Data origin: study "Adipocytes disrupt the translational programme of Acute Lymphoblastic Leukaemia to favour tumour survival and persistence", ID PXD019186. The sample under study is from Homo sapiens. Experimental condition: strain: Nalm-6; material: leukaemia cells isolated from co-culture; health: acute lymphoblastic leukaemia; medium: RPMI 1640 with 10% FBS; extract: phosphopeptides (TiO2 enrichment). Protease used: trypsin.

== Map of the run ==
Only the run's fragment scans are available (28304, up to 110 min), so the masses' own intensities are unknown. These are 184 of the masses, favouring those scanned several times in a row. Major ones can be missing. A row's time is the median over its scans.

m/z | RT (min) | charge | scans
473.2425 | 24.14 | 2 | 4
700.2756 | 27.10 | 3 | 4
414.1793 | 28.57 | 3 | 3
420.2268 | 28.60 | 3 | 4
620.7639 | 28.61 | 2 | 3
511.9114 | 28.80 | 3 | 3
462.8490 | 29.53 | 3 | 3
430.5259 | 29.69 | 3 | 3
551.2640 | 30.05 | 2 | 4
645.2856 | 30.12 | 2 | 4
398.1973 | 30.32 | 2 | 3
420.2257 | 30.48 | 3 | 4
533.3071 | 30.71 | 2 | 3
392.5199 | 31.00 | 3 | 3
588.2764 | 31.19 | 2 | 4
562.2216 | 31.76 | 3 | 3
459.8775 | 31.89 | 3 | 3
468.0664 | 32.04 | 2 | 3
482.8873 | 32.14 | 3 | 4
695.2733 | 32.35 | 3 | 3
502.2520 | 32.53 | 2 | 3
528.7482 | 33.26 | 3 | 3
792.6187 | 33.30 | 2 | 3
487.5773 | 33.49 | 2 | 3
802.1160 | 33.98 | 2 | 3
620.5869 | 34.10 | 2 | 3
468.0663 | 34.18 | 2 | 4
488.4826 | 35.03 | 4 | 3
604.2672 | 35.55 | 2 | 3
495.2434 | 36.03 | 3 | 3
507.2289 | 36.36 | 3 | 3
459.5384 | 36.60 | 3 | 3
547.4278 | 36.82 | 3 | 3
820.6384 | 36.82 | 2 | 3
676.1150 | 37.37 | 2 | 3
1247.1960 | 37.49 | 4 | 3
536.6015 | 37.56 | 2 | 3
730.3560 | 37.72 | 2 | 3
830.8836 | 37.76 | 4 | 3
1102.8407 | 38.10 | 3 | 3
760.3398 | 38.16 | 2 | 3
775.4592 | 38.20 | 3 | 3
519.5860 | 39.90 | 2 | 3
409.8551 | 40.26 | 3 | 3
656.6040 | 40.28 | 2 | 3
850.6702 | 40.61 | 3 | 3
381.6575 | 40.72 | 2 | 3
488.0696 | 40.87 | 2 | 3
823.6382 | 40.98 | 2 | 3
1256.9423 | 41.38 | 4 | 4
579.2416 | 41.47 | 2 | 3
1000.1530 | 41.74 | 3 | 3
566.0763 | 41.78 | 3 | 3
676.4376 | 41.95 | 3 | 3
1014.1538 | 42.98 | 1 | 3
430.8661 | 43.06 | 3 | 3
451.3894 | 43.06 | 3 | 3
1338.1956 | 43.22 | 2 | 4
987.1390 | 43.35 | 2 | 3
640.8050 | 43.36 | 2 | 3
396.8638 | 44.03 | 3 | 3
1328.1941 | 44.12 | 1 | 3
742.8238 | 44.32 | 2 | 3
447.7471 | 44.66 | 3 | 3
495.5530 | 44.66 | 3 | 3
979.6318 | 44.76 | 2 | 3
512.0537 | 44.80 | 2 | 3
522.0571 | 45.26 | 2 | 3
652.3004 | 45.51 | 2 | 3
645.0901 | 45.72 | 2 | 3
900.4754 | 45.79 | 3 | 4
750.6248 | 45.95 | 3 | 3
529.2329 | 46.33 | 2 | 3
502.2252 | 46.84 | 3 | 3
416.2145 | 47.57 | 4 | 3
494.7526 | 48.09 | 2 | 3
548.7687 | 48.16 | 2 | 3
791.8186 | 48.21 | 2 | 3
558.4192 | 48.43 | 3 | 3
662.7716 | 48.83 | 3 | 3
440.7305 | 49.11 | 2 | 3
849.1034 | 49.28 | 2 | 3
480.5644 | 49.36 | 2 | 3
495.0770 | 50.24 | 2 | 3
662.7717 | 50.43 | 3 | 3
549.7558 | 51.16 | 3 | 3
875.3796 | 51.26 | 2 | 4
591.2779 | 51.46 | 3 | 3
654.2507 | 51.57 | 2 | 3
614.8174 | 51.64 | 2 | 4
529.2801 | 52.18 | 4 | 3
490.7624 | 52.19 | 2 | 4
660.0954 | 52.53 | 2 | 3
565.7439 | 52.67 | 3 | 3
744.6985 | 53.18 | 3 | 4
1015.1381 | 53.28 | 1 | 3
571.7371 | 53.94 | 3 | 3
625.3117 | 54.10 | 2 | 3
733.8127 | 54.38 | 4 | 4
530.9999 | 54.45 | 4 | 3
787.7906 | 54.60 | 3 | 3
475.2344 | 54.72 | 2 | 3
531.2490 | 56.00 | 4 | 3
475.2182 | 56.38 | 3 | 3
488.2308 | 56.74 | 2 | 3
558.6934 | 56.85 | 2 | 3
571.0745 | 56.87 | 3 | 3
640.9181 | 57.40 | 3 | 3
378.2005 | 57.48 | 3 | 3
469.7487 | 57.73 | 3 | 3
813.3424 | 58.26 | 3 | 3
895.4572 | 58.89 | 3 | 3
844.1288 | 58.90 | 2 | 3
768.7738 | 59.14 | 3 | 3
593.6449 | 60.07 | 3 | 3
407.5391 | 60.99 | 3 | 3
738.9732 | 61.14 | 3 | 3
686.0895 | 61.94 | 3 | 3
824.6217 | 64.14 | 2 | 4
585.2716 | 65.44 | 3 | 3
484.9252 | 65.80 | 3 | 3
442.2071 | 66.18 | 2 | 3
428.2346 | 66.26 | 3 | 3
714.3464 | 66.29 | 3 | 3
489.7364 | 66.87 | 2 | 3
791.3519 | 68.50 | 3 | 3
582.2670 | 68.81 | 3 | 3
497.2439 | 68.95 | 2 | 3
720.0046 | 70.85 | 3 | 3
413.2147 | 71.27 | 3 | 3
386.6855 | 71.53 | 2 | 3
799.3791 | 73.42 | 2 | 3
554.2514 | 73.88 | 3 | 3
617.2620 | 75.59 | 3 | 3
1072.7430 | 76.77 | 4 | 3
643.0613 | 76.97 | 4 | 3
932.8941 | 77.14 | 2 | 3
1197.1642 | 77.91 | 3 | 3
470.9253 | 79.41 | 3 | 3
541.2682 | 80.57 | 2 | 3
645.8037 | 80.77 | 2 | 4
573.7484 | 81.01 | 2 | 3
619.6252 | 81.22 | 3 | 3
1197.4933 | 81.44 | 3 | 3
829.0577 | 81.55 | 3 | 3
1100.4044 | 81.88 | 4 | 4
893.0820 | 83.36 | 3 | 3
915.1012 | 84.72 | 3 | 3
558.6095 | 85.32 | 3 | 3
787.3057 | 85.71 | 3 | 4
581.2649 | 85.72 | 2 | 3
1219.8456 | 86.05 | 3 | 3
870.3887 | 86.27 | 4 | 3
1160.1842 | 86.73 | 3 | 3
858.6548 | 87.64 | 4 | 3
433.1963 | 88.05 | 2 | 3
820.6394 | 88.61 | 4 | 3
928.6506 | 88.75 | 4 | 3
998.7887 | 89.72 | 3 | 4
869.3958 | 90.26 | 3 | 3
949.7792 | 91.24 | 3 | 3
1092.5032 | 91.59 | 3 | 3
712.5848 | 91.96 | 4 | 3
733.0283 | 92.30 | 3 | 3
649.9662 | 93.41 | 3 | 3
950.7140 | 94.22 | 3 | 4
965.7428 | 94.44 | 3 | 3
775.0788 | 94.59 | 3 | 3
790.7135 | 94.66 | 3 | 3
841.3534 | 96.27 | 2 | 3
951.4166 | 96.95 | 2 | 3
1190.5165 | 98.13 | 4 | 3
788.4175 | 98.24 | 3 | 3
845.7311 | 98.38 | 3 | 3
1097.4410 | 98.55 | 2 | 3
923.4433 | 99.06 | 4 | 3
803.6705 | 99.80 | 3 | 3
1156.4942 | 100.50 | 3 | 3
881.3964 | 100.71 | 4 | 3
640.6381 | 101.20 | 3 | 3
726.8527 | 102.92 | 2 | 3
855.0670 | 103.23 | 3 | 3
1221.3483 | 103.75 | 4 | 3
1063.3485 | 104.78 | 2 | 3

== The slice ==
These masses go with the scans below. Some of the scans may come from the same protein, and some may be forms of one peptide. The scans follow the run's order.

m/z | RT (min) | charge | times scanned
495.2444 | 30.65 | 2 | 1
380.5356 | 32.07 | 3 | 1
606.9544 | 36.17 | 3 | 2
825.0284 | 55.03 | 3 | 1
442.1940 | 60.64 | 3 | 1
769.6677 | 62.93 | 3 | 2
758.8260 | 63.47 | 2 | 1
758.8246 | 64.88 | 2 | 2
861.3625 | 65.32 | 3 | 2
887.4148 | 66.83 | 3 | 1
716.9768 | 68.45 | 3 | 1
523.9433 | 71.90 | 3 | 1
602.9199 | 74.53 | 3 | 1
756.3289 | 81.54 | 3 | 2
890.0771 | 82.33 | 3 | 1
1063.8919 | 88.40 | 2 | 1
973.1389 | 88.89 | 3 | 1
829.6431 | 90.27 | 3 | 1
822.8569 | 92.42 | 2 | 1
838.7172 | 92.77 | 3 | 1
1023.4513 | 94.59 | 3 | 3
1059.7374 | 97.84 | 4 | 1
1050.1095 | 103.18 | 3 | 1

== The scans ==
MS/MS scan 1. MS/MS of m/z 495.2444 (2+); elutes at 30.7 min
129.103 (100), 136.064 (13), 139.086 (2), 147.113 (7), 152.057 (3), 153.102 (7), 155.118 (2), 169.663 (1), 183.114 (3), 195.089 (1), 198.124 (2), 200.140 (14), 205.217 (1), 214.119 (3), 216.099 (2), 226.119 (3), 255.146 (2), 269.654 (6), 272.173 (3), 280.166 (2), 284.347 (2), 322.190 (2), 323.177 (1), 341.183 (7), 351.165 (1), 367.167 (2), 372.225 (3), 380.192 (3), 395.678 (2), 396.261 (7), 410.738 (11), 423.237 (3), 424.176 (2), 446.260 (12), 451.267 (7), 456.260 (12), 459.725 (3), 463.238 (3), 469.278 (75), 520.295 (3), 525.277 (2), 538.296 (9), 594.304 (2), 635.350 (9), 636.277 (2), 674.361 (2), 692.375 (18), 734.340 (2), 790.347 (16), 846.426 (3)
Candidates:
- AKGPS[+79.9663]PPGAK, very strong, 99%
Source protein: ATPase WRNIP1 (WRNIP1, Q96S55)
Annotation: 129.10 -> y1-18 | 147.11 -> y1 | 183.11 -> b2-17 | 200.14 -> b2 | 226.12 -> int(PGA) | 269.65 -> y6-98^2+ | 367.17 -> y7^2+ | 372.23 -> y4 | 395.68 -> y8^2+ | 410.74 -> y9-98^2+ | 423.24 -> b5-98 | 446.26 -> p-98^2+ | 459.73 -> y9^2+ | 469.28 -> y5 | 520.30 -> b6-98 | 538.30 -> y6-98 | 635.35 -> y7-98 | 636.28 -> y6 | 674.36 -> b8-98 | 692.38 -> y8-98 | 790.35 -> y8

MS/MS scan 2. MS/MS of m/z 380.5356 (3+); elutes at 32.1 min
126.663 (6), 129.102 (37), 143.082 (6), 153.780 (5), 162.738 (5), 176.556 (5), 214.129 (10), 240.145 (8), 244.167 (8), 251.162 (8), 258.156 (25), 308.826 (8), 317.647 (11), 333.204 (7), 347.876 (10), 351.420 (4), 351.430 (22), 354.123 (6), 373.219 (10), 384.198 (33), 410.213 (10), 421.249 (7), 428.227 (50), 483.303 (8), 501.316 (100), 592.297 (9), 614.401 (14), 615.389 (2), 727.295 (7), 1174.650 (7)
Candidates:
- RTS[+79.9663]TLTRPK, moderate, 65%
- RTST[+79.9663]LTRPK, very weak, 30%
Too few site-determining ions to place the modification firmly.
Source protein: SH3 and PX domain-containing protein 2A (SH3PXD2A, Q5TCZ1)
Annotation (best match): 129.10 -> y1-18 | 240.15 -> b2-18 | 244.17 -> y2 | 251.16 -> y4^2+ | 258.16 -> b2 | 347.88 -> p-98^3+ | 428.23 -> b4-98 | 483.30 -> y4-18 | 501.32 -> y4 | 614.40 -> y5

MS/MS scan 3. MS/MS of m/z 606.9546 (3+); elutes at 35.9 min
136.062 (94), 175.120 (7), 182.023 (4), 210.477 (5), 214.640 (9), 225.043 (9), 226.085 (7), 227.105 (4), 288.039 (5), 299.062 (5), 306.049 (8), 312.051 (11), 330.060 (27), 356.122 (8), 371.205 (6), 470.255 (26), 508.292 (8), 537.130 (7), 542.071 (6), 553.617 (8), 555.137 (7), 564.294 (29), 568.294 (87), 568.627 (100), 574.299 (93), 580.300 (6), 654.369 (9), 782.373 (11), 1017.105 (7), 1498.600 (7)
Candidates:
- RPAEATSS[+79.9663]PTSPERPR, moderate, 70%
- RPAEATS[+79.9663]SPTSPERPR, very weak, 10%
- RPAEAT[+79.9663]SSPTSPERPR, very weak, 5%
Too few site-determining ions to place the modification firmly.
Source protein: Multiple myeloma tumor-associated protein 2 (MMTAG2, Q9BU76)
Annotation (best match): 175.12 -> y1 | 214.64 -> y3^2+ | 371.21 -> y6^2+ | 470.26 -> y8^2+ | 574.30 -> p-98^3+ | 654.37 -> y5

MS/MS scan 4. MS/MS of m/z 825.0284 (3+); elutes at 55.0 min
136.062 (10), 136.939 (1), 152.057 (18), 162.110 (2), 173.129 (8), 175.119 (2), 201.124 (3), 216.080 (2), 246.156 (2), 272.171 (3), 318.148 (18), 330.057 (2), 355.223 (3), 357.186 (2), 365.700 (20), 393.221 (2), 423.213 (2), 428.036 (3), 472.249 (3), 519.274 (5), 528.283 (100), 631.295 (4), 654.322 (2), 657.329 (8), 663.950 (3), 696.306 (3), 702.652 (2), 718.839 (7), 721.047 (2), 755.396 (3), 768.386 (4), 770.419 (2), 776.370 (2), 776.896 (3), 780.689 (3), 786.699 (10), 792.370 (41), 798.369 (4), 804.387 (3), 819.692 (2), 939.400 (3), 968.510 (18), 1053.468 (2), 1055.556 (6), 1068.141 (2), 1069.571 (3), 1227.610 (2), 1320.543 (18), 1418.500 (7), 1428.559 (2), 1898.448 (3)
Candidates:
- SLAPDRS[+79.9663]DDEHDPLDNTSRPR, moderate, 80%
- S[+79.9663]LAPDRSDDEHDPLDNTSRPR, very weak, 5%
Too few site-determining ions to place the modification firmly.
Source protein: Unconventional myosin-XVIIIa (MYO18A, Q92614)
Annotation (best match): 173.13 -> a2 | 175.12 -> y1 | 201.12 -> b2 | 272.17 -> y2 | 357.19 -> y6-17^2+ | 365.70 -> y6^2+ | 423.21 -> y7^2+ | 519.27 -> y9-18^2+ | 528.28 -> y9^2+ | 654.32 -> y11^2+ | 718.84 -> y12^2+ | 776.37 -> y13^2+ | 792.37 -> p-98^3+ | 939.40 -> b9-98 | 1055.56 -> y9 | 1320.54 -> b12-98 | 1418.50 -> b12

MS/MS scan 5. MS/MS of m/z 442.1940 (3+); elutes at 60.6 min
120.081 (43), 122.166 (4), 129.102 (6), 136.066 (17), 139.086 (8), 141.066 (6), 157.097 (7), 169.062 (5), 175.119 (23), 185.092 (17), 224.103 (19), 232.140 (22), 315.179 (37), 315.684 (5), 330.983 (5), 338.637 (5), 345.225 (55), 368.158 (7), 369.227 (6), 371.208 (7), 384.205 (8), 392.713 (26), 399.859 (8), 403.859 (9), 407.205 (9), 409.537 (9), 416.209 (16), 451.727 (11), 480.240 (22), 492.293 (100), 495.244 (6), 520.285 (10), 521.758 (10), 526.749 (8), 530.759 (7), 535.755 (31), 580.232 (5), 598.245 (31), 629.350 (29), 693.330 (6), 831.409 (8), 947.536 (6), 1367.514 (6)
Candidates:
- SPT[+79.9663]GASDHFLGR, weak, 60%
- S[+79.9663]PTGASDHFLGR, weak, 40%
Too few site-determining ions to place the modification firmly.
Source protein: BAH and coiled-coil domain-containing protein 1 (BAHCC1, Q9P281)
Annotation (best match): 120.08 -> imm. F | 157.10 -> a2 | 175.12 -> y1 | 185.09 -> b2 | 232.14 -> y2 | 315.18 -> y5^2+ | 345.23 -> y3 | 368.16 -> b8-98^2+ | 407.21 -> y7-18^2+ | 409.54 -> p-98^3+ | 416.21 -> y7^2+ | 451.73 -> y8^2+ | 480.24 -> y9^2+ | 492.29 -> y4 | 521.76 -> y10-98^2+ | 598.25 -> b7-98 | 629.35 -> y5 | 831.41 -> y7

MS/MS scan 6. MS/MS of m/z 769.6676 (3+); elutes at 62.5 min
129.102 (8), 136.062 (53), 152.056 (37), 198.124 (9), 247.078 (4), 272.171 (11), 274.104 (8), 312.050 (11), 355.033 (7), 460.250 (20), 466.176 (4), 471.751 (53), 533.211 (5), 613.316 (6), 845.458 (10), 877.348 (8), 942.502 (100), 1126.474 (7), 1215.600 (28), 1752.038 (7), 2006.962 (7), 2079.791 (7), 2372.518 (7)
Candidates:
- S[+79.9663]KSPASTSSVN[+0.9840]GT[+79.9663]PGSQLSTPR, weak, 50%
- S[+79.9663]KS[+79.9663]PASTSSVNGTPGSQLSTPR at M+1, very weak, 5%
- other, weak, 45%
Source protein: Serine/threonine-protein kinase DCLK1 (DCLK1, O15075), if the peptide is right
Annotation (best match): 198.12 -> b2-98 | 272.17 -> y2 | 460.25 -> y4 | 471.75 -> y9^2+ | 533.21 -> b5-18 | 845.46 -> y8 | 942.50 -> y9

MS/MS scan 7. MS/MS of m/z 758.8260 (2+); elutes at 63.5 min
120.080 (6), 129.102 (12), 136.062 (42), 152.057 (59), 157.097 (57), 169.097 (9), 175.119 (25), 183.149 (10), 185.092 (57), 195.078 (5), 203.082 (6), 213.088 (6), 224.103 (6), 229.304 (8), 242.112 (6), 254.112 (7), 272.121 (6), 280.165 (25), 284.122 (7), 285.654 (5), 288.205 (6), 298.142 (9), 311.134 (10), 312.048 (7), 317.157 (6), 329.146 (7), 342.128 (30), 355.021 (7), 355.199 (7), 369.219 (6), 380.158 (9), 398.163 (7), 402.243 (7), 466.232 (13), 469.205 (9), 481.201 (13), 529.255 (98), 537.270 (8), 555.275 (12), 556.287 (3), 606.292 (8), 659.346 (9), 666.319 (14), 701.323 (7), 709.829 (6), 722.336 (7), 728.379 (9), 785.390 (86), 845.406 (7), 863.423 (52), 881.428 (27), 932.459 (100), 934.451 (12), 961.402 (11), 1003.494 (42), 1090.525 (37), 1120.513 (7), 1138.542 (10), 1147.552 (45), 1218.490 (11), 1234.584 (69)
Candidates:
- SPSGSAFGS[+79.9663]QENLR, very strong, 99%
Source protein: Dedicator of cytokinesis protein 7 (DOCK7, Q96N67)
Annotation: 120.08 -> imm. F | 157.10 -> a2 | 175.12 -> y1 | 185.09 -> b2 | 224.10 -> int(PSG-18) | 242.11 -> int(PSG) | 254.11 -> b3-18 | 272.12 -> b3 | 288.21 -> y2 | 311.13 -> b4-18 | 329.15 -> b4 | 398.16 -> b5-18 | 402.24 -> y3 | 469.21 -> b6-18 | 659.35 -> y5 | 666.32 -> y13-98^2+ | 785.39 -> y7-98 | 932.46 -> y8-98 | 1003.49 -> y9-98 | 1090.53 -> y10-98 | 1147.55 -> y11-98 | 1234.58 -> y12-98

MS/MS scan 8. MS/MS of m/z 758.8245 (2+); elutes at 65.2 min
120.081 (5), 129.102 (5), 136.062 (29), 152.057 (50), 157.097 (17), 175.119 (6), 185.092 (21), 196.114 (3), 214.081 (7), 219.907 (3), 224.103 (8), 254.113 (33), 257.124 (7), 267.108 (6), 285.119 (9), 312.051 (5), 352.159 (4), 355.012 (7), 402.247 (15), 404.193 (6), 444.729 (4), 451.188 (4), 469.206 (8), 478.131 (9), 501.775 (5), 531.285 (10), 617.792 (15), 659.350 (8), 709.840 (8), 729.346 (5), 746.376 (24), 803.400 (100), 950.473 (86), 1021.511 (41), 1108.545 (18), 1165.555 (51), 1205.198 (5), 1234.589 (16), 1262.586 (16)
Same precursor as scan 7, but 2 min later. A modification may sit on another residue here, which would move the fragments between the two sites. Recurring here: that scan's b2, y1, y3 and y5.
Candidates:
- SPS[+79.9663]GSAFGSQENLR, very strong, 99%
Source protein: Dedicator of cytokinesis protein 7 (DOCK7, Q96N67)
Annotation: 120.08 -> imm. F | 157.10 -> a2 | 175.12 -> y1 | 185.09 -> b2 | 254.11 -> b3-98 | 402.25 -> y3 | 469.21 -> b6-98 | 478.13 -> b5-18 | 531.29 -> y4 | 617.79 -> y12-98^2+ | 659.35 -> y5 | 709.84 -> p-98^2+ | 729.35 -> y6-17 | 746.38 -> y6 | 803.40 -> y7 | 950.47 -> y8 | 1021.51 -> y9 | 1108.55 -> y10 | 1165.56 -> y11 | 1234.59 -> y12-98

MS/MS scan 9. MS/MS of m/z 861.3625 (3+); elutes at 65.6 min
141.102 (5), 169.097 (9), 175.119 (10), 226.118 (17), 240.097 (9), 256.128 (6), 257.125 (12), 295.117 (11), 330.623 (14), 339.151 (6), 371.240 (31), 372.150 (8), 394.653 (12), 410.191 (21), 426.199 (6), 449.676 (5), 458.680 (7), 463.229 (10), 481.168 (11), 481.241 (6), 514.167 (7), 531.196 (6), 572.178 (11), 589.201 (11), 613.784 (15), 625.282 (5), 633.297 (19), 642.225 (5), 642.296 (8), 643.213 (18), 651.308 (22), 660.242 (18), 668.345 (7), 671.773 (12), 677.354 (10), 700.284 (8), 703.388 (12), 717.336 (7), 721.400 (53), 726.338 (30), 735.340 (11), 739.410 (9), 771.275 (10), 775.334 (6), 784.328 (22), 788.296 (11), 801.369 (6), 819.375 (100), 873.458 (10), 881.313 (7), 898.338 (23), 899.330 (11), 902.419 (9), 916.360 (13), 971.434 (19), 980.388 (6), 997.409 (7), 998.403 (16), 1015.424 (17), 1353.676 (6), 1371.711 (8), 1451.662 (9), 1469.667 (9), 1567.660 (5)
Candidates:
- QENC[+57.0215]GAQQVPAGPGTST[+79.9663]PPSS[+79.9663]PVR, weak, 55%
- QENC[+57.0215]GAQQVPAGPGTST[+79.9663]PPS[+79.9663]SPVR, very weak, 15%
- QENC[+57.0215]GAQQVPAGPGT[+79.9663]STPPSS[+79.9663]PVR, very weak, 15%
- QENC[+57.0215]GAQQVPAGPGTS[+79.9663]TPPSS[+79.9663]PVR, very weak, 5%
Too few site-determining ions to place the modification firmly.
Source protein: tRNA-dihydrouridine(47) synthase [NAD(P)(+)]-like (DUS3L, Q96G46)
Annotation (best match): 141.10 -> int(PA-28) | 169.10 -> int(PA) | 175.12 -> y1 | 226.12 -> int(PAG) | 240.10 -> b2-18 | 256.13 -> int(PGT) | 257.13 -> int(QQ) | 371.24 -> y3 | 372.15 -> b3 | 410.19 -> y7^2+ | 481.24 -> int(PAGPGT) | 514.17 -> b4-18 | 572.18 -> b5-17 | 589.20 -> b5 | 642.23 -> b6-18 | 643.21 -> b6-17 | 660.24 -> b6 | 671.77 -> y12^2+ | 700.28 -> y13^2+ | 721.40 -> y7-98 | 735.34 -> y15-98^2+ | 771.28 -> b7-17 | 775.33 -> y15-18^2+ | 784.33 -> y15^2+ | 788.30 -> b7 | 801.37 -> y7-18 | 819.38 -> y7 | 898.34 -> b8-18 | 899.33 -> b8-17 | 902.42 -> y8-98 | 916.36 -> b8 | 997.41 -> b9-18 | 998.40 -> b9-17 | 1015.42 -> b9 | 1469.67 -> y15-98 | 1567.66 -> y15

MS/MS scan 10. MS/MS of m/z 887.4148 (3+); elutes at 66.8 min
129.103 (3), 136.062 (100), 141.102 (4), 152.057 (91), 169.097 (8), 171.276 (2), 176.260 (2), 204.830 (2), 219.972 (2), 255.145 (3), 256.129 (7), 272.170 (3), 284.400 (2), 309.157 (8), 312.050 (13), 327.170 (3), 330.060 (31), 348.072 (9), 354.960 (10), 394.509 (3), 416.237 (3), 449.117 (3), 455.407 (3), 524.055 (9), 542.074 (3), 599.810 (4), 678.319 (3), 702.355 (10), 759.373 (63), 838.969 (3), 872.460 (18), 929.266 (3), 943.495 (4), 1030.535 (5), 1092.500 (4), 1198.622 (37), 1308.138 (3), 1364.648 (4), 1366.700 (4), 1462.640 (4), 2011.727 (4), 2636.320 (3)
Candidates:
- [+42.0106]-ASGSAGKPTGEAAS[+79.9663]PAPASAIGGASSQPR, moderate, 75%
- [+42.0106]-ASGS[+79.9663]AGKPTGEAASPAPASAIGGASSQPR, very weak, 5%
- other, very weak, 20%
Too few site-determining ions to place the modification firmly.
Source protein: Talin rod domain-containing protein 1 (TLNRD1, Q9H1K6), if the peptide is right
Annotation (best match): 255.15 -> y2-17 | 256.13 -> int(PTG) | 272.17 -> y2 | 599.81 -> y13^2+ | 702.36 -> y7 | 759.37 -> y8 | 872.46 -> y9 | 943.50 -> y10 | 1030.54 -> y11 | 1198.62 -> y13 | 1364.65 -> b16-98 | 1366.70 -> y15 | 1462.64 -> b16

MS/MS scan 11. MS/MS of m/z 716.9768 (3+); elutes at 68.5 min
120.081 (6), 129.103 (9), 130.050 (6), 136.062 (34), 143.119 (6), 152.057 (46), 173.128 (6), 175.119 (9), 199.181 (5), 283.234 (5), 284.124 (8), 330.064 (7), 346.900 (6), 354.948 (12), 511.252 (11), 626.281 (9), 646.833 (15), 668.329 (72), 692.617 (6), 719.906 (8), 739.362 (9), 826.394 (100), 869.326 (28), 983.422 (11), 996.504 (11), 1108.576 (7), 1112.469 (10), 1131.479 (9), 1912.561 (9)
Candidates:
- IIHGS[+79.9663]ESM[+15.9949]DSGISLDNSYK, very weak, 35%
- IIHGSES[+79.9663]M[+15.9949]DSGISLDNSYK, very weak, 35%
- IIHGSESM[+15.9949]DS[+79.9663]GISLDNSYK, very weak, 20%
Too few site-determining ions to place the modification firmly.
Source protein: Caspase-3 (CASP3, P42574)
Annotation (best match): 129.10 -> y1-18 | 199.18 -> a2 | 511.25 -> y4 | 626.28 -> y5 | 739.36 -> y6 | 826.39 -> y7 | 996.50 -> y9 | 1112.47 -> b11-98

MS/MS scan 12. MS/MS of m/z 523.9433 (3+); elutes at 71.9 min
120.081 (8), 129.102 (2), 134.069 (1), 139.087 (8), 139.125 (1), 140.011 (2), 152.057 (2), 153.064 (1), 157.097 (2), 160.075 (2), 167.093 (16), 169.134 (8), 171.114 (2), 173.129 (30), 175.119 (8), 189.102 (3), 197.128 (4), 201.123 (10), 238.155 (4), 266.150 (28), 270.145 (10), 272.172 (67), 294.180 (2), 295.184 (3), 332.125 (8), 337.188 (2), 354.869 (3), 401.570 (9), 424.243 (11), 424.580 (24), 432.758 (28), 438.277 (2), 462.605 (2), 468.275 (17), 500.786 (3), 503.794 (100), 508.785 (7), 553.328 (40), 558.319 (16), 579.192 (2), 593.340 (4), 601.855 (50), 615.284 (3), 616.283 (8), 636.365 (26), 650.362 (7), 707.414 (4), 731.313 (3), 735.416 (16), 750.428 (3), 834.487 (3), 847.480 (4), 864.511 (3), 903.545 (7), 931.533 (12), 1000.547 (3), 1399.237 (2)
Candidates:
- SLS[+79.9663]PVAAPPLREPR, very strong, 99%
Source protein: Putative RNA-binding protein 15B (RBM15B, Q8NDT2)
Annotation: 169.13 -> int(PV-28) | 171.11 -> int(VA) | 173.13 -> a2 | 175.12 -> y1 | 197.13 -> int(PV) | 201.12 -> b2 | 266.15 -> int(APP) | 270.15 -> b3-98 | 272.17 -> y2 | 337.19 -> int(AAPP) | 401.57 -> y11^3+ | 424.24 -> y7-17^2+ | 432.76 -> y7^2+ | 468.28 -> y8^2+ | 503.79 -> y9^2+ | 553.33 -> y10^2+ | 593.34 -> y11-17^2+ | 601.86 -> y11^2+ | 636.37 -> y12-98^2+ | 750.43 -> y6-17 | 847.48 -> y7-17 | 864.51 -> y7

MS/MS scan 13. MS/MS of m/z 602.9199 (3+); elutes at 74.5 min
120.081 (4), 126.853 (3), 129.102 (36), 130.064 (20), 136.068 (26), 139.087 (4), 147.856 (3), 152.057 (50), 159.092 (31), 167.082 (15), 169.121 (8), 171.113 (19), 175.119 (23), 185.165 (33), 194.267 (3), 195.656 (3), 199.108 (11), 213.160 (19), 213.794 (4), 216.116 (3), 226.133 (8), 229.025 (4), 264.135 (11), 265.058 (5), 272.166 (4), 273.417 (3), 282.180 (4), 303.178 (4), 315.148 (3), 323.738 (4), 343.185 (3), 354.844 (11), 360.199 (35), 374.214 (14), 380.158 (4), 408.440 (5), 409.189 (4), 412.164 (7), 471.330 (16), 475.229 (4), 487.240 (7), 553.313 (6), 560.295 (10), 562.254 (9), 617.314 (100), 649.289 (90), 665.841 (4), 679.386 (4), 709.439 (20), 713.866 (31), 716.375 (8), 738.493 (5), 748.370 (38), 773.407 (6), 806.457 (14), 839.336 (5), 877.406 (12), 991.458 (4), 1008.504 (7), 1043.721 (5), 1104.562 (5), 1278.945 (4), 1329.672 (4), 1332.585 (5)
Candidates:
- TPPGPC[+57.0215]C[+57.0215]S[+79.9663]PGVGWAQR, strong, 95%
Source protein: Cytoplasmic tRNA 2-thiolation protein 2 (CTU2, Q2VPK5)
Annotation: 159.09 -> imm. W | 171.11 -> a2 | 175.12 -> y1 | 199.11 -> b2 | 303.18 -> y2 | 315.15 -> int(GWA) | 374.21 -> y3 | 412.16 -> int(PGPC[+57.0215]) | 560.30 -> y4 | 617.31 -> y5 | 716.38 -> y6 | 773.41 -> y7

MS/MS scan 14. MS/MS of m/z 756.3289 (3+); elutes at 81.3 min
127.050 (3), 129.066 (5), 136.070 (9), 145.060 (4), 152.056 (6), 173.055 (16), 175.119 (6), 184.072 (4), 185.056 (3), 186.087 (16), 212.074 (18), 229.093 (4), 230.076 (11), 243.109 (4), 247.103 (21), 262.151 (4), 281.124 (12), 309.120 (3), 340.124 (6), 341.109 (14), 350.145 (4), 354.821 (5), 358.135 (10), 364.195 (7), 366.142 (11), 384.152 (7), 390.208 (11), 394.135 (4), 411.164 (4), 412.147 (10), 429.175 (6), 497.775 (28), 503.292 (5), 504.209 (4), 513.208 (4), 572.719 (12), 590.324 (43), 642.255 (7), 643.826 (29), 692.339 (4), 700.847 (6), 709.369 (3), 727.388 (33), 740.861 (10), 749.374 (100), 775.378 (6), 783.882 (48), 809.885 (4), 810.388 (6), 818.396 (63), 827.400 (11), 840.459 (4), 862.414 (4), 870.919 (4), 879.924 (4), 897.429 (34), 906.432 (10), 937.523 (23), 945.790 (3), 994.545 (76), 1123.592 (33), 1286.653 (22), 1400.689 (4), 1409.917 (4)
Candidates: none found

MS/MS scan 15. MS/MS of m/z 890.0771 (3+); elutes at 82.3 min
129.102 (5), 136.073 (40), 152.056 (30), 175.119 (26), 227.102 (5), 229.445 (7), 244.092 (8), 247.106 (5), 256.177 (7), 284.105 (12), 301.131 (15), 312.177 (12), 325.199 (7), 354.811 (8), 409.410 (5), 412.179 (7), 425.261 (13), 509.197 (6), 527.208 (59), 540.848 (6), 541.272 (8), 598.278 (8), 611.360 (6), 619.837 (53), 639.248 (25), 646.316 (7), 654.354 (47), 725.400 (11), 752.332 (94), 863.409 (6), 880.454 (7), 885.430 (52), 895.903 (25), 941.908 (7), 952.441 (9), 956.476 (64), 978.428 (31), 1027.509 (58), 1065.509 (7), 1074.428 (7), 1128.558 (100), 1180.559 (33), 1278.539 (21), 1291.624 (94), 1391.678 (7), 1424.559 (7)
Candidates:
- RVS[+79.9663]TDLPEGQDVYTAAC[+57.0215]NSVIHR, moderate, 75%
- RVST[+79.9663]DLPEGQDVYTAAC[+57.0215]NSVIHR, very weak, 25%
Too few site-determining ions to place the modification firmly.
Source protein: Probable E3 ubiquitin-protein ligase HERC1 (HERC1, Q15751)
Annotation (best match): 136.07 -> imm. Y | 175.12 -> y1 | 227.10 -> int(PE) | 244.09 -> int(QD) | 256.18 -> b2 | 312.18 -> y2 | 325.20 -> b3-98 | 412.18 -> int(PEGQ) | 425.26 -> y3 | 527.21 -> int(PEGQD) | 541.27 -> b5-98 | 611.36 -> y5 | 639.25 -> b5 | 646.32 -> y11^2+ | 654.35 -> b6-98 | 725.40 -> y6 | 752.33 -> b6 | 880.45 -> b8-98 | 885.43 -> y7 | 956.48 -> y8 | 978.43 -> b8 | 1027.51 -> y9 | 1128.56 -> y10 | 1180.56 -> b11-98 | 1278.54 -> b11 | 1291.62 -> y11

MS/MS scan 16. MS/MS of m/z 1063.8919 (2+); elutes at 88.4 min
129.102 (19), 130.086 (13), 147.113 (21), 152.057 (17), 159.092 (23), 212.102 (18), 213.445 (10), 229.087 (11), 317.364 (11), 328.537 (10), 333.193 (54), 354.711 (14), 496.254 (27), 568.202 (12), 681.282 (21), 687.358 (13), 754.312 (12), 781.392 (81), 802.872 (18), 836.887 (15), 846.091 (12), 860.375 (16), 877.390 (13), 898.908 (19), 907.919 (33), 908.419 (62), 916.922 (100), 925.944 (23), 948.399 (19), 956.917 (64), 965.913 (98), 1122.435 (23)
Candidates:
- AAS[+79.9663]DDGS[+79.9663]LKSSS[+79.9663]PTSYWK, very weak, 25%
- AAS[+79.9663]DDGSLKS[+79.9663]SS[+79.9663]PTSYWK, very weak, 20%
- AAS[+79.9663]DDGSLKSS[+79.9663]S[+79.9663]PTSYWK, very weak, 10%
- AAS[+79.9663]DDGS[+79.9663]LKS[+79.9663]SSPTSYWK, very weak, 5%
- other, weak, 40%
Too few site-determining ions to place the modification firmly.
Source protein: Unconventional myosin-XVIIIa (MYO18A, Q92614), if the peptide is right
Annotation (best match): 129.10 -> y1-18 | 130.09 -> y1-17 | 147.11 -> y1 | 159.09 -> imm. W | 212.10 -> b3-98 | 333.19 -> y2 | 496.25 -> y3 | 781.39 -> y6 | 860.38 -> y15-98^2+ | 948.40 -> y7 | 1122.44 -> y9

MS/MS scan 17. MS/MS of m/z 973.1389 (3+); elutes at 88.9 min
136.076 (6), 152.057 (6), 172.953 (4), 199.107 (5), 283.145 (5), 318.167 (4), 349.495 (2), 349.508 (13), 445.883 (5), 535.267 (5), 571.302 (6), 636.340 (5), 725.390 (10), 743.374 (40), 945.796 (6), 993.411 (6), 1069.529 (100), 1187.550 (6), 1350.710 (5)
Candidates:
- TAPTSTIAPGVVM[+15.9949]ASS[+79.9663]PALPTQPAEEAAR, very weak, 25%
- TAPTS[+79.9663]TIAPGVVM[+15.9949]ASSPALPTQPAEEAAR, very weak, 10%
- TAPTST[+79.9663]IAPGVVM[+15.9949]ASSPALPTQPAEEAAR, very weak, 5%
- TAPT[+79.9663]STIAPGVVM[+15.9949]ASSPALPTQPAEEAAR, very weak, 5%
- other, weak, 55%
Too few site-determining ions to place the modification firmly.
Source protein: Isoform 2 of Cyclic AMP-responsive element-binding protein 1 (CREB1, P16220-1) (or a close relative), if the peptide is right
Annotation (best match): 199.11 -> int(PT) | 535.27 -> y10^2+ | 725.39 -> b8-18 | 743.37 -> y7 | 1069.53 -> y10 | 1350.71 -> y13

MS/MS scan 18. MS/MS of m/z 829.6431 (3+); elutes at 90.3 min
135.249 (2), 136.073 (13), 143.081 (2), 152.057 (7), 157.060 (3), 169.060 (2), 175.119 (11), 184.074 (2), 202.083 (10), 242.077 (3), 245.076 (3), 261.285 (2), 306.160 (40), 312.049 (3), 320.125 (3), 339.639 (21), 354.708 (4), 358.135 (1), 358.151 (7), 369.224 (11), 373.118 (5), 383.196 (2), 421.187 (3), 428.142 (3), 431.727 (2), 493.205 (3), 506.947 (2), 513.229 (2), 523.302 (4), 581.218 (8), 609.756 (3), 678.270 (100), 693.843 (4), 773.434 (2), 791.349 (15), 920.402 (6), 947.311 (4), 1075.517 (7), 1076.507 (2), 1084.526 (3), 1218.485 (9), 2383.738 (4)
Candidates:
- SNSSYLGSDEMGS[+79.9663]GDELPC[+57.0215]DMR, moderate, 80%
- other, very weak, 20%
Source protein: Phosphatidylinositol 3,4,5-trisphosphate-dependent Rac exchanger 1 protein (PREX1, Q8TCU6), if the peptide is right
Annotation: 175.12 -> y1 | 184.07 -> b2-18 | 202.08 -> b2 | 245.08 -> int(DE) | 306.16 -> y2 | 339.64 -> y5^2+ | 358.14 -> b4-18 | 373.12 -> int(PC[+57.0215]D) | 421.19 -> y3 | 581.22 -> y4 | 678.27 -> y5 | 791.35 -> y6 | 920.40 -> y7 | 1218.49 -> y11-98

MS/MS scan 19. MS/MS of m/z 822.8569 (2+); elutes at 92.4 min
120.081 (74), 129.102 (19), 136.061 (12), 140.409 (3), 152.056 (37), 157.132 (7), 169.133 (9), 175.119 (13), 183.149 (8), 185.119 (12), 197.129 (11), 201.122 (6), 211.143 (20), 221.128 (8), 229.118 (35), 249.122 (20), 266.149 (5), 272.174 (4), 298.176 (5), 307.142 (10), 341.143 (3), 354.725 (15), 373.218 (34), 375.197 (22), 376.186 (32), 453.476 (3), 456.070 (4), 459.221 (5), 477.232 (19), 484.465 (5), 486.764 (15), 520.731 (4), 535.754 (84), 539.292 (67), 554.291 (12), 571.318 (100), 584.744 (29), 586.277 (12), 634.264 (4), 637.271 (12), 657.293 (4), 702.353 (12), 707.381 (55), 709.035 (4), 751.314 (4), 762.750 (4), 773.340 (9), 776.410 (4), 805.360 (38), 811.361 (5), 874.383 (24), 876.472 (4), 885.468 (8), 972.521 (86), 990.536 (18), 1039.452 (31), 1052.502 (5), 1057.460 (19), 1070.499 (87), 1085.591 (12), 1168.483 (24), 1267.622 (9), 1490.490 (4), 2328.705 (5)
Candidates:
- IDFTPVS[+79.9663]PAPS[+79.9663]PTR, very strong, 98%
Source protein: PABIR family member 2 (PABIR2, Q7Z309)
Annotation: 120.08 -> imm. F | 169.13 -> int(PV-28) | 175.12 -> y1 | 197.13 -> int(PV) | 201.12 -> a2 | 221.13 -> int(FT-28) | 229.12 -> b2 | 249.12 -> int(FT) | 266.15 -> int(PAP) | 298.18 -> int(TPV) | 373.22 -> y3 | 376.19 -> b3 | 459.22 -> b4-18 | 477.23 -> b4 | 535.75 -> y10-98^2+ | 539.29 -> y5-98 | 584.74 -> y10^2+ | 586.28 -> y11-98^2+ | 637.27 -> y5 | 707.38 -> y7-98 | 805.36 -> y7 | 874.38 -> y8-98 | 1070.50 -> y10-98 | 1168.48 -> y10

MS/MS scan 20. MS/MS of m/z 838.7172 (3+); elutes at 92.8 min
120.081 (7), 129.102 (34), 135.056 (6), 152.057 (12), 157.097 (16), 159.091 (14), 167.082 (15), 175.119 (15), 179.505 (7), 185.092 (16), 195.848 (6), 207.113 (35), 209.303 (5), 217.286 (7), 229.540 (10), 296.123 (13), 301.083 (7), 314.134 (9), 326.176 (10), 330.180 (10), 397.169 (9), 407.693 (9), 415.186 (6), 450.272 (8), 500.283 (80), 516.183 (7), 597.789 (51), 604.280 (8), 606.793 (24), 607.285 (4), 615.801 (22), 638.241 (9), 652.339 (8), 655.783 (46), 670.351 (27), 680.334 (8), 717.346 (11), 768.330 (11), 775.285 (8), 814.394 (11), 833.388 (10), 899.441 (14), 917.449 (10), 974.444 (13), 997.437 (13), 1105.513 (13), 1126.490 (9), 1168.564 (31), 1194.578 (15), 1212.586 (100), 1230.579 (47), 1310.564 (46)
Candidates:
- SFNSDSPSIIGVPSETQTS[+79.9663]PVER, moderate, 75%
- SFNSDSPSIIGVPSETQT[+79.9663]SPVER, very weak, 15%
Too few site-determining ions to place the modification firmly.
Source protein: Uncharacterized protein KIAA1958 (KIAA1958, Q8N8K9)
Annotation (best match): 120.08 -> imm. F | 129.10 -> int(GV-28) | 157.10 -> int(GV) | 167.08 -> int(SP-18) | 175.12 -> y1 | 185.09 -> int(SP) | 207.11 -> a2 | 296.12 -> int(PSE-18) | 314.13 -> int(PSE) | 415.19 -> int(PSET) | 500.28 -> y4 | 606.79 -> y11-98^2+ | 638.24 -> b6 | 655.78 -> y11^2+ | 670.35 -> y6-98 | 768.33 -> y6 | 997.44 -> y8 | 1105.51 -> b11 | 1126.49 -> y9 | 1212.59 -> y11-98 | 1310.56 -> y11

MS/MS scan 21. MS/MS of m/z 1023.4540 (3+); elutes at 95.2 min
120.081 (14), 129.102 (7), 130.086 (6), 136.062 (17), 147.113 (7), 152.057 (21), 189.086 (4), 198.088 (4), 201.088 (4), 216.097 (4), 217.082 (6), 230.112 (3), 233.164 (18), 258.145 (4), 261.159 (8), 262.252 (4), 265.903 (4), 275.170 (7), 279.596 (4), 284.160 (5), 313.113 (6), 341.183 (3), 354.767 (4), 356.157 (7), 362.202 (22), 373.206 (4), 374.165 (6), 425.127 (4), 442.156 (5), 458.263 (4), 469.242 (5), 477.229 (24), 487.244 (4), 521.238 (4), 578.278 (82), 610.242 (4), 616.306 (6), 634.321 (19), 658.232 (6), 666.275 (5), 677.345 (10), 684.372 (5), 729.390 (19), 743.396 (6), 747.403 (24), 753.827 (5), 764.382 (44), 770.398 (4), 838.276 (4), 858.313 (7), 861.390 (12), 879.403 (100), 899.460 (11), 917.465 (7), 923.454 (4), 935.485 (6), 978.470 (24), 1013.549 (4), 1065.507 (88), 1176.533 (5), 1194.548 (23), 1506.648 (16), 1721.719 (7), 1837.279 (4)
Candidates:
- LFSGTQISTIAESEDS[+79.9663]QESVDSVTDSQK, strong, 85%
- LFSGTQISTIAES[+79.9663]EDSQESVDSVTDSQK, very weak, 10%
Too few site-determining ions to place the modification firmly.
Source protein: Isoform 2 of Cyclic AMP-responsive element-binding protein 1 (CREB1, P16220-1) (or a close relative)
Annotation (best match): 120.08 -> imm. F | 129.10 -> y1-18 | 130.09 -> y1-17 | 147.11 -> y1 | 189.09 -> int(ST) | 198.09 -> int(SQ-18) | 201.09 -> int(AE) | 216.10 -> int(SQ) | 217.08 -> int(ES) | 230.11 -> y4-18^2+ | 233.16 -> a2 | 258.15 -> y2-17 | 261.16 -> b2 | 275.17 -> y2 | 362.20 -> y3 | 373.21 -> int(STIA) | 374.17 -> int(SGTQ) | 477.23 -> y4 | 578.28 -> y5 | 616.31 -> b6-18 | 634.32 -> b6 | 677.35 -> y6 | 729.39 -> b7-18 | 747.40 -> b7 | 753.83 -> y14-98^2+ | 764.38 -> y7 | 861.39 -> y8-18 | 879.40 -> y8 | 917.47 -> b9-18 | 935.49 -> b9 | 978.47 -> y9 | 1065.51 -> y10 | 1176.53 -> y11-18 | 1194.55 -> y11 | 1506.65 -> y14-98

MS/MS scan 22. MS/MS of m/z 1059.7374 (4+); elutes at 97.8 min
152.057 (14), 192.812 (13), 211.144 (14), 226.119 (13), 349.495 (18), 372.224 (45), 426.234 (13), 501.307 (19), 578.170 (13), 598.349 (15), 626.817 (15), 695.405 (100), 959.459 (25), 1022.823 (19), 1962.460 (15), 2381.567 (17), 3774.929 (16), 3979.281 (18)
Candidates:
- VT[+79.9663]PLQSPIDKPSDSLSIGN[+0.9840]GDNSQQISNSDTPS[+79.9663]PPPGLSK, very weak, 30%
- VT[+79.9663]PLQSPIDKPSDSLSIGNGDN[+0.9840]SQQISNSDTPS[+79.9663]PPPGLSK, very weak, 5%
- VT[+79.9663]PLQSPIDKPSDSLSIGNGDNSQQISN[+0.9840]SDTPS[+79.9663]PPPGLSK, very weak, 5%
- other, weak, 60%
Source protein: a variant or close relative of CCR4-NOT transcription complex subunit 4 (CNOT4, O95628), if the peptide is right
Annotation (best match): 426.23 -> int(PLQS) | 501.31 -> y5 | 598.35 -> y6 | 695.41 -> y7 | 959.46 -> y9

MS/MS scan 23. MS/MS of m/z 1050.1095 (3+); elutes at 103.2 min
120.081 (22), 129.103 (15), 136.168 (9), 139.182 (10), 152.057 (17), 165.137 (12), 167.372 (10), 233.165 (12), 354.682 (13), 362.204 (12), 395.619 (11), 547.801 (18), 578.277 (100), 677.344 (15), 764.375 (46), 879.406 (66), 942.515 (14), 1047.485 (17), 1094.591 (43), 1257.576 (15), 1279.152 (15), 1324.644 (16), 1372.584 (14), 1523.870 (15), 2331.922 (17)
Candidates:
- LFS[+79.9663]GTQISTIAESEDSQES[+79.9663]VDSVTDSQK, very weak, 15%
- LFSGTQIS[+79.9663]TIAESEDSQES[+79.9663]VDSVTDSQK, very weak, 10%
- LFSGTQISTIAESEDS[+79.9663]QES[+79.9663]VDSVTDSQK, very weak, 10%
- LFSGT[+79.9663]QISTIAESEDSQES[+79.9663]VDSVTDSQK, very weak, 5%
- other, weak, 60%
Too few site-determining ions to place the modification firmly.
Source protein: Isoform 2 of Cyclic AMP-responsive element-binding protein 1 (CREB1, P16220-1) (or a close relative), if the peptide is right
Annotation (best match): 120.08 -> imm. F | 129.10 -> y1-18 | 233.17 -> a2 | 362.20 -> y3 | 578.28 -> y5 | 677.34 -> y6 | 764.38 -> y7 | 879.41 -> y8 | 1047.49 -> y10-98

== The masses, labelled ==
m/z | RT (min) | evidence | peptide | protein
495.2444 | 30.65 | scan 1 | AKGPS[+79.9663]PPGAK | WRNIP1
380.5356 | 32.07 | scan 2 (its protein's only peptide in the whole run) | RTS[+79.9663]TLTRPK (site uncertain) | SH3PXD2A (rests on one peptide)
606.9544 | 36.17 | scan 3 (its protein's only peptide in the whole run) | RPAEATSS[+79.9663]PTSPERPR (site uncertain) | MMTAG2 (rests on one peptide)
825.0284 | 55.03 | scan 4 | SLAPDRS[+79.9663]DDEHDPLDNTSRPR (site uncertain) | MYO18A
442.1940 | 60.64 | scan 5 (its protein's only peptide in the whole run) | SPT[+79.9663]GASDHFLGR (site uncertain) | BAHCC1 (rests on one peptide)
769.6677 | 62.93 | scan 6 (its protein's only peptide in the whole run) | S[+79.9663]KSPASTSSVN[+0.9840]GT[+79.9663]PGSQLSTPR (uncertain) | DCLK1, if the peptide is right (rests on one peptide)
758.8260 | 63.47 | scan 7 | SPSGSAFGS[+79.9663]QENLR | DOCK7
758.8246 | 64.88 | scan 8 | SPS[+79.9663]GSAFGSQENLR | DOCK7
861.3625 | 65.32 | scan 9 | QENC[+57.0215]GAQQVPAGPGTST[+79.9663]PPSS[+79.9663]PVR (site uncertain) | DUS3L
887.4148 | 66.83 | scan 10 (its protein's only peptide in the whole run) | [+42.0106]-ASGSAGKPTGEAAS[+79.9663]PAPASAIGGASSQPR (uncertain) | TLNRD1, if the peptide is right (rests on one peptide)
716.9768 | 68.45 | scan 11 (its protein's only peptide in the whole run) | IIHGS[+79.9663]ESM[+15.9949]DSGISLDNSYK (site uncertain) | CASP3 (rests on one peptide)
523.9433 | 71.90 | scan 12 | SLS[+79.9663]PVAAPPLREPR | RBM15B
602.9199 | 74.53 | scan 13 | TPPGPC[+57.0215]C[+57.0215]S[+79.9663]PGVGWAQR | CTU2
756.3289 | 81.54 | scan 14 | unknown | -
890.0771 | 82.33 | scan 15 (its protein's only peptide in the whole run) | RVS[+79.9663]TDLPEGQDVYTAAC[+57.0215]NSVIHR (site uncertain) | HERC1 (rests on one peptide)
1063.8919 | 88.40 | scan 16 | AAS[+79.9663]DDGS[+79.9663]LKSSS[+79.9663]PTSYWK (only a guess) | MYO18A, if the peptide is right
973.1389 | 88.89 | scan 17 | TAPTSTIAPGVVM[+15.9949]ASS[+79.9663]PALPTQPAEEAAR (only a guess) | CREB1 (or a close relative), if the peptide is right
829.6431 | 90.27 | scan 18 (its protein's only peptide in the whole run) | SNSSYLGSDEMGS[+79.9663]GDELPC[+57.0215]DMR (uncertain) | PREX1, if the peptide is right (rests on one peptide)
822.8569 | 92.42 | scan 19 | IDFTPVS[+79.9663]PAPS[+79.9663]PTR | PABIR2
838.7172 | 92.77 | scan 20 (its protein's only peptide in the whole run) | SFNSDSPSIIGVPSETQTS[+79.9663]PVER (site uncertain) | KIAA1958 (rests on one peptide)
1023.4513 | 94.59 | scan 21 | LFSGTQISTIAESEDS[+79.9663]QESVDSVTDSQK (site uncertain) | CREB1 (or a close relative)
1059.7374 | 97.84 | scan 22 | VT[+79.9663]PLQSPIDKPSDSLSIGN[+0.9840]GDNSQQISNSDTPS[+79.9663]PPPGLSK (only a guess) | a variant or close relative of CNOT4, if the peptide is right
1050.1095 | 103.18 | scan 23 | LFS[+79.9663]GTQISTIAESEDSQES[+79.9663]VDSVTDSQK (only a guess) | CREB1 (or a close relative), if the peptide is right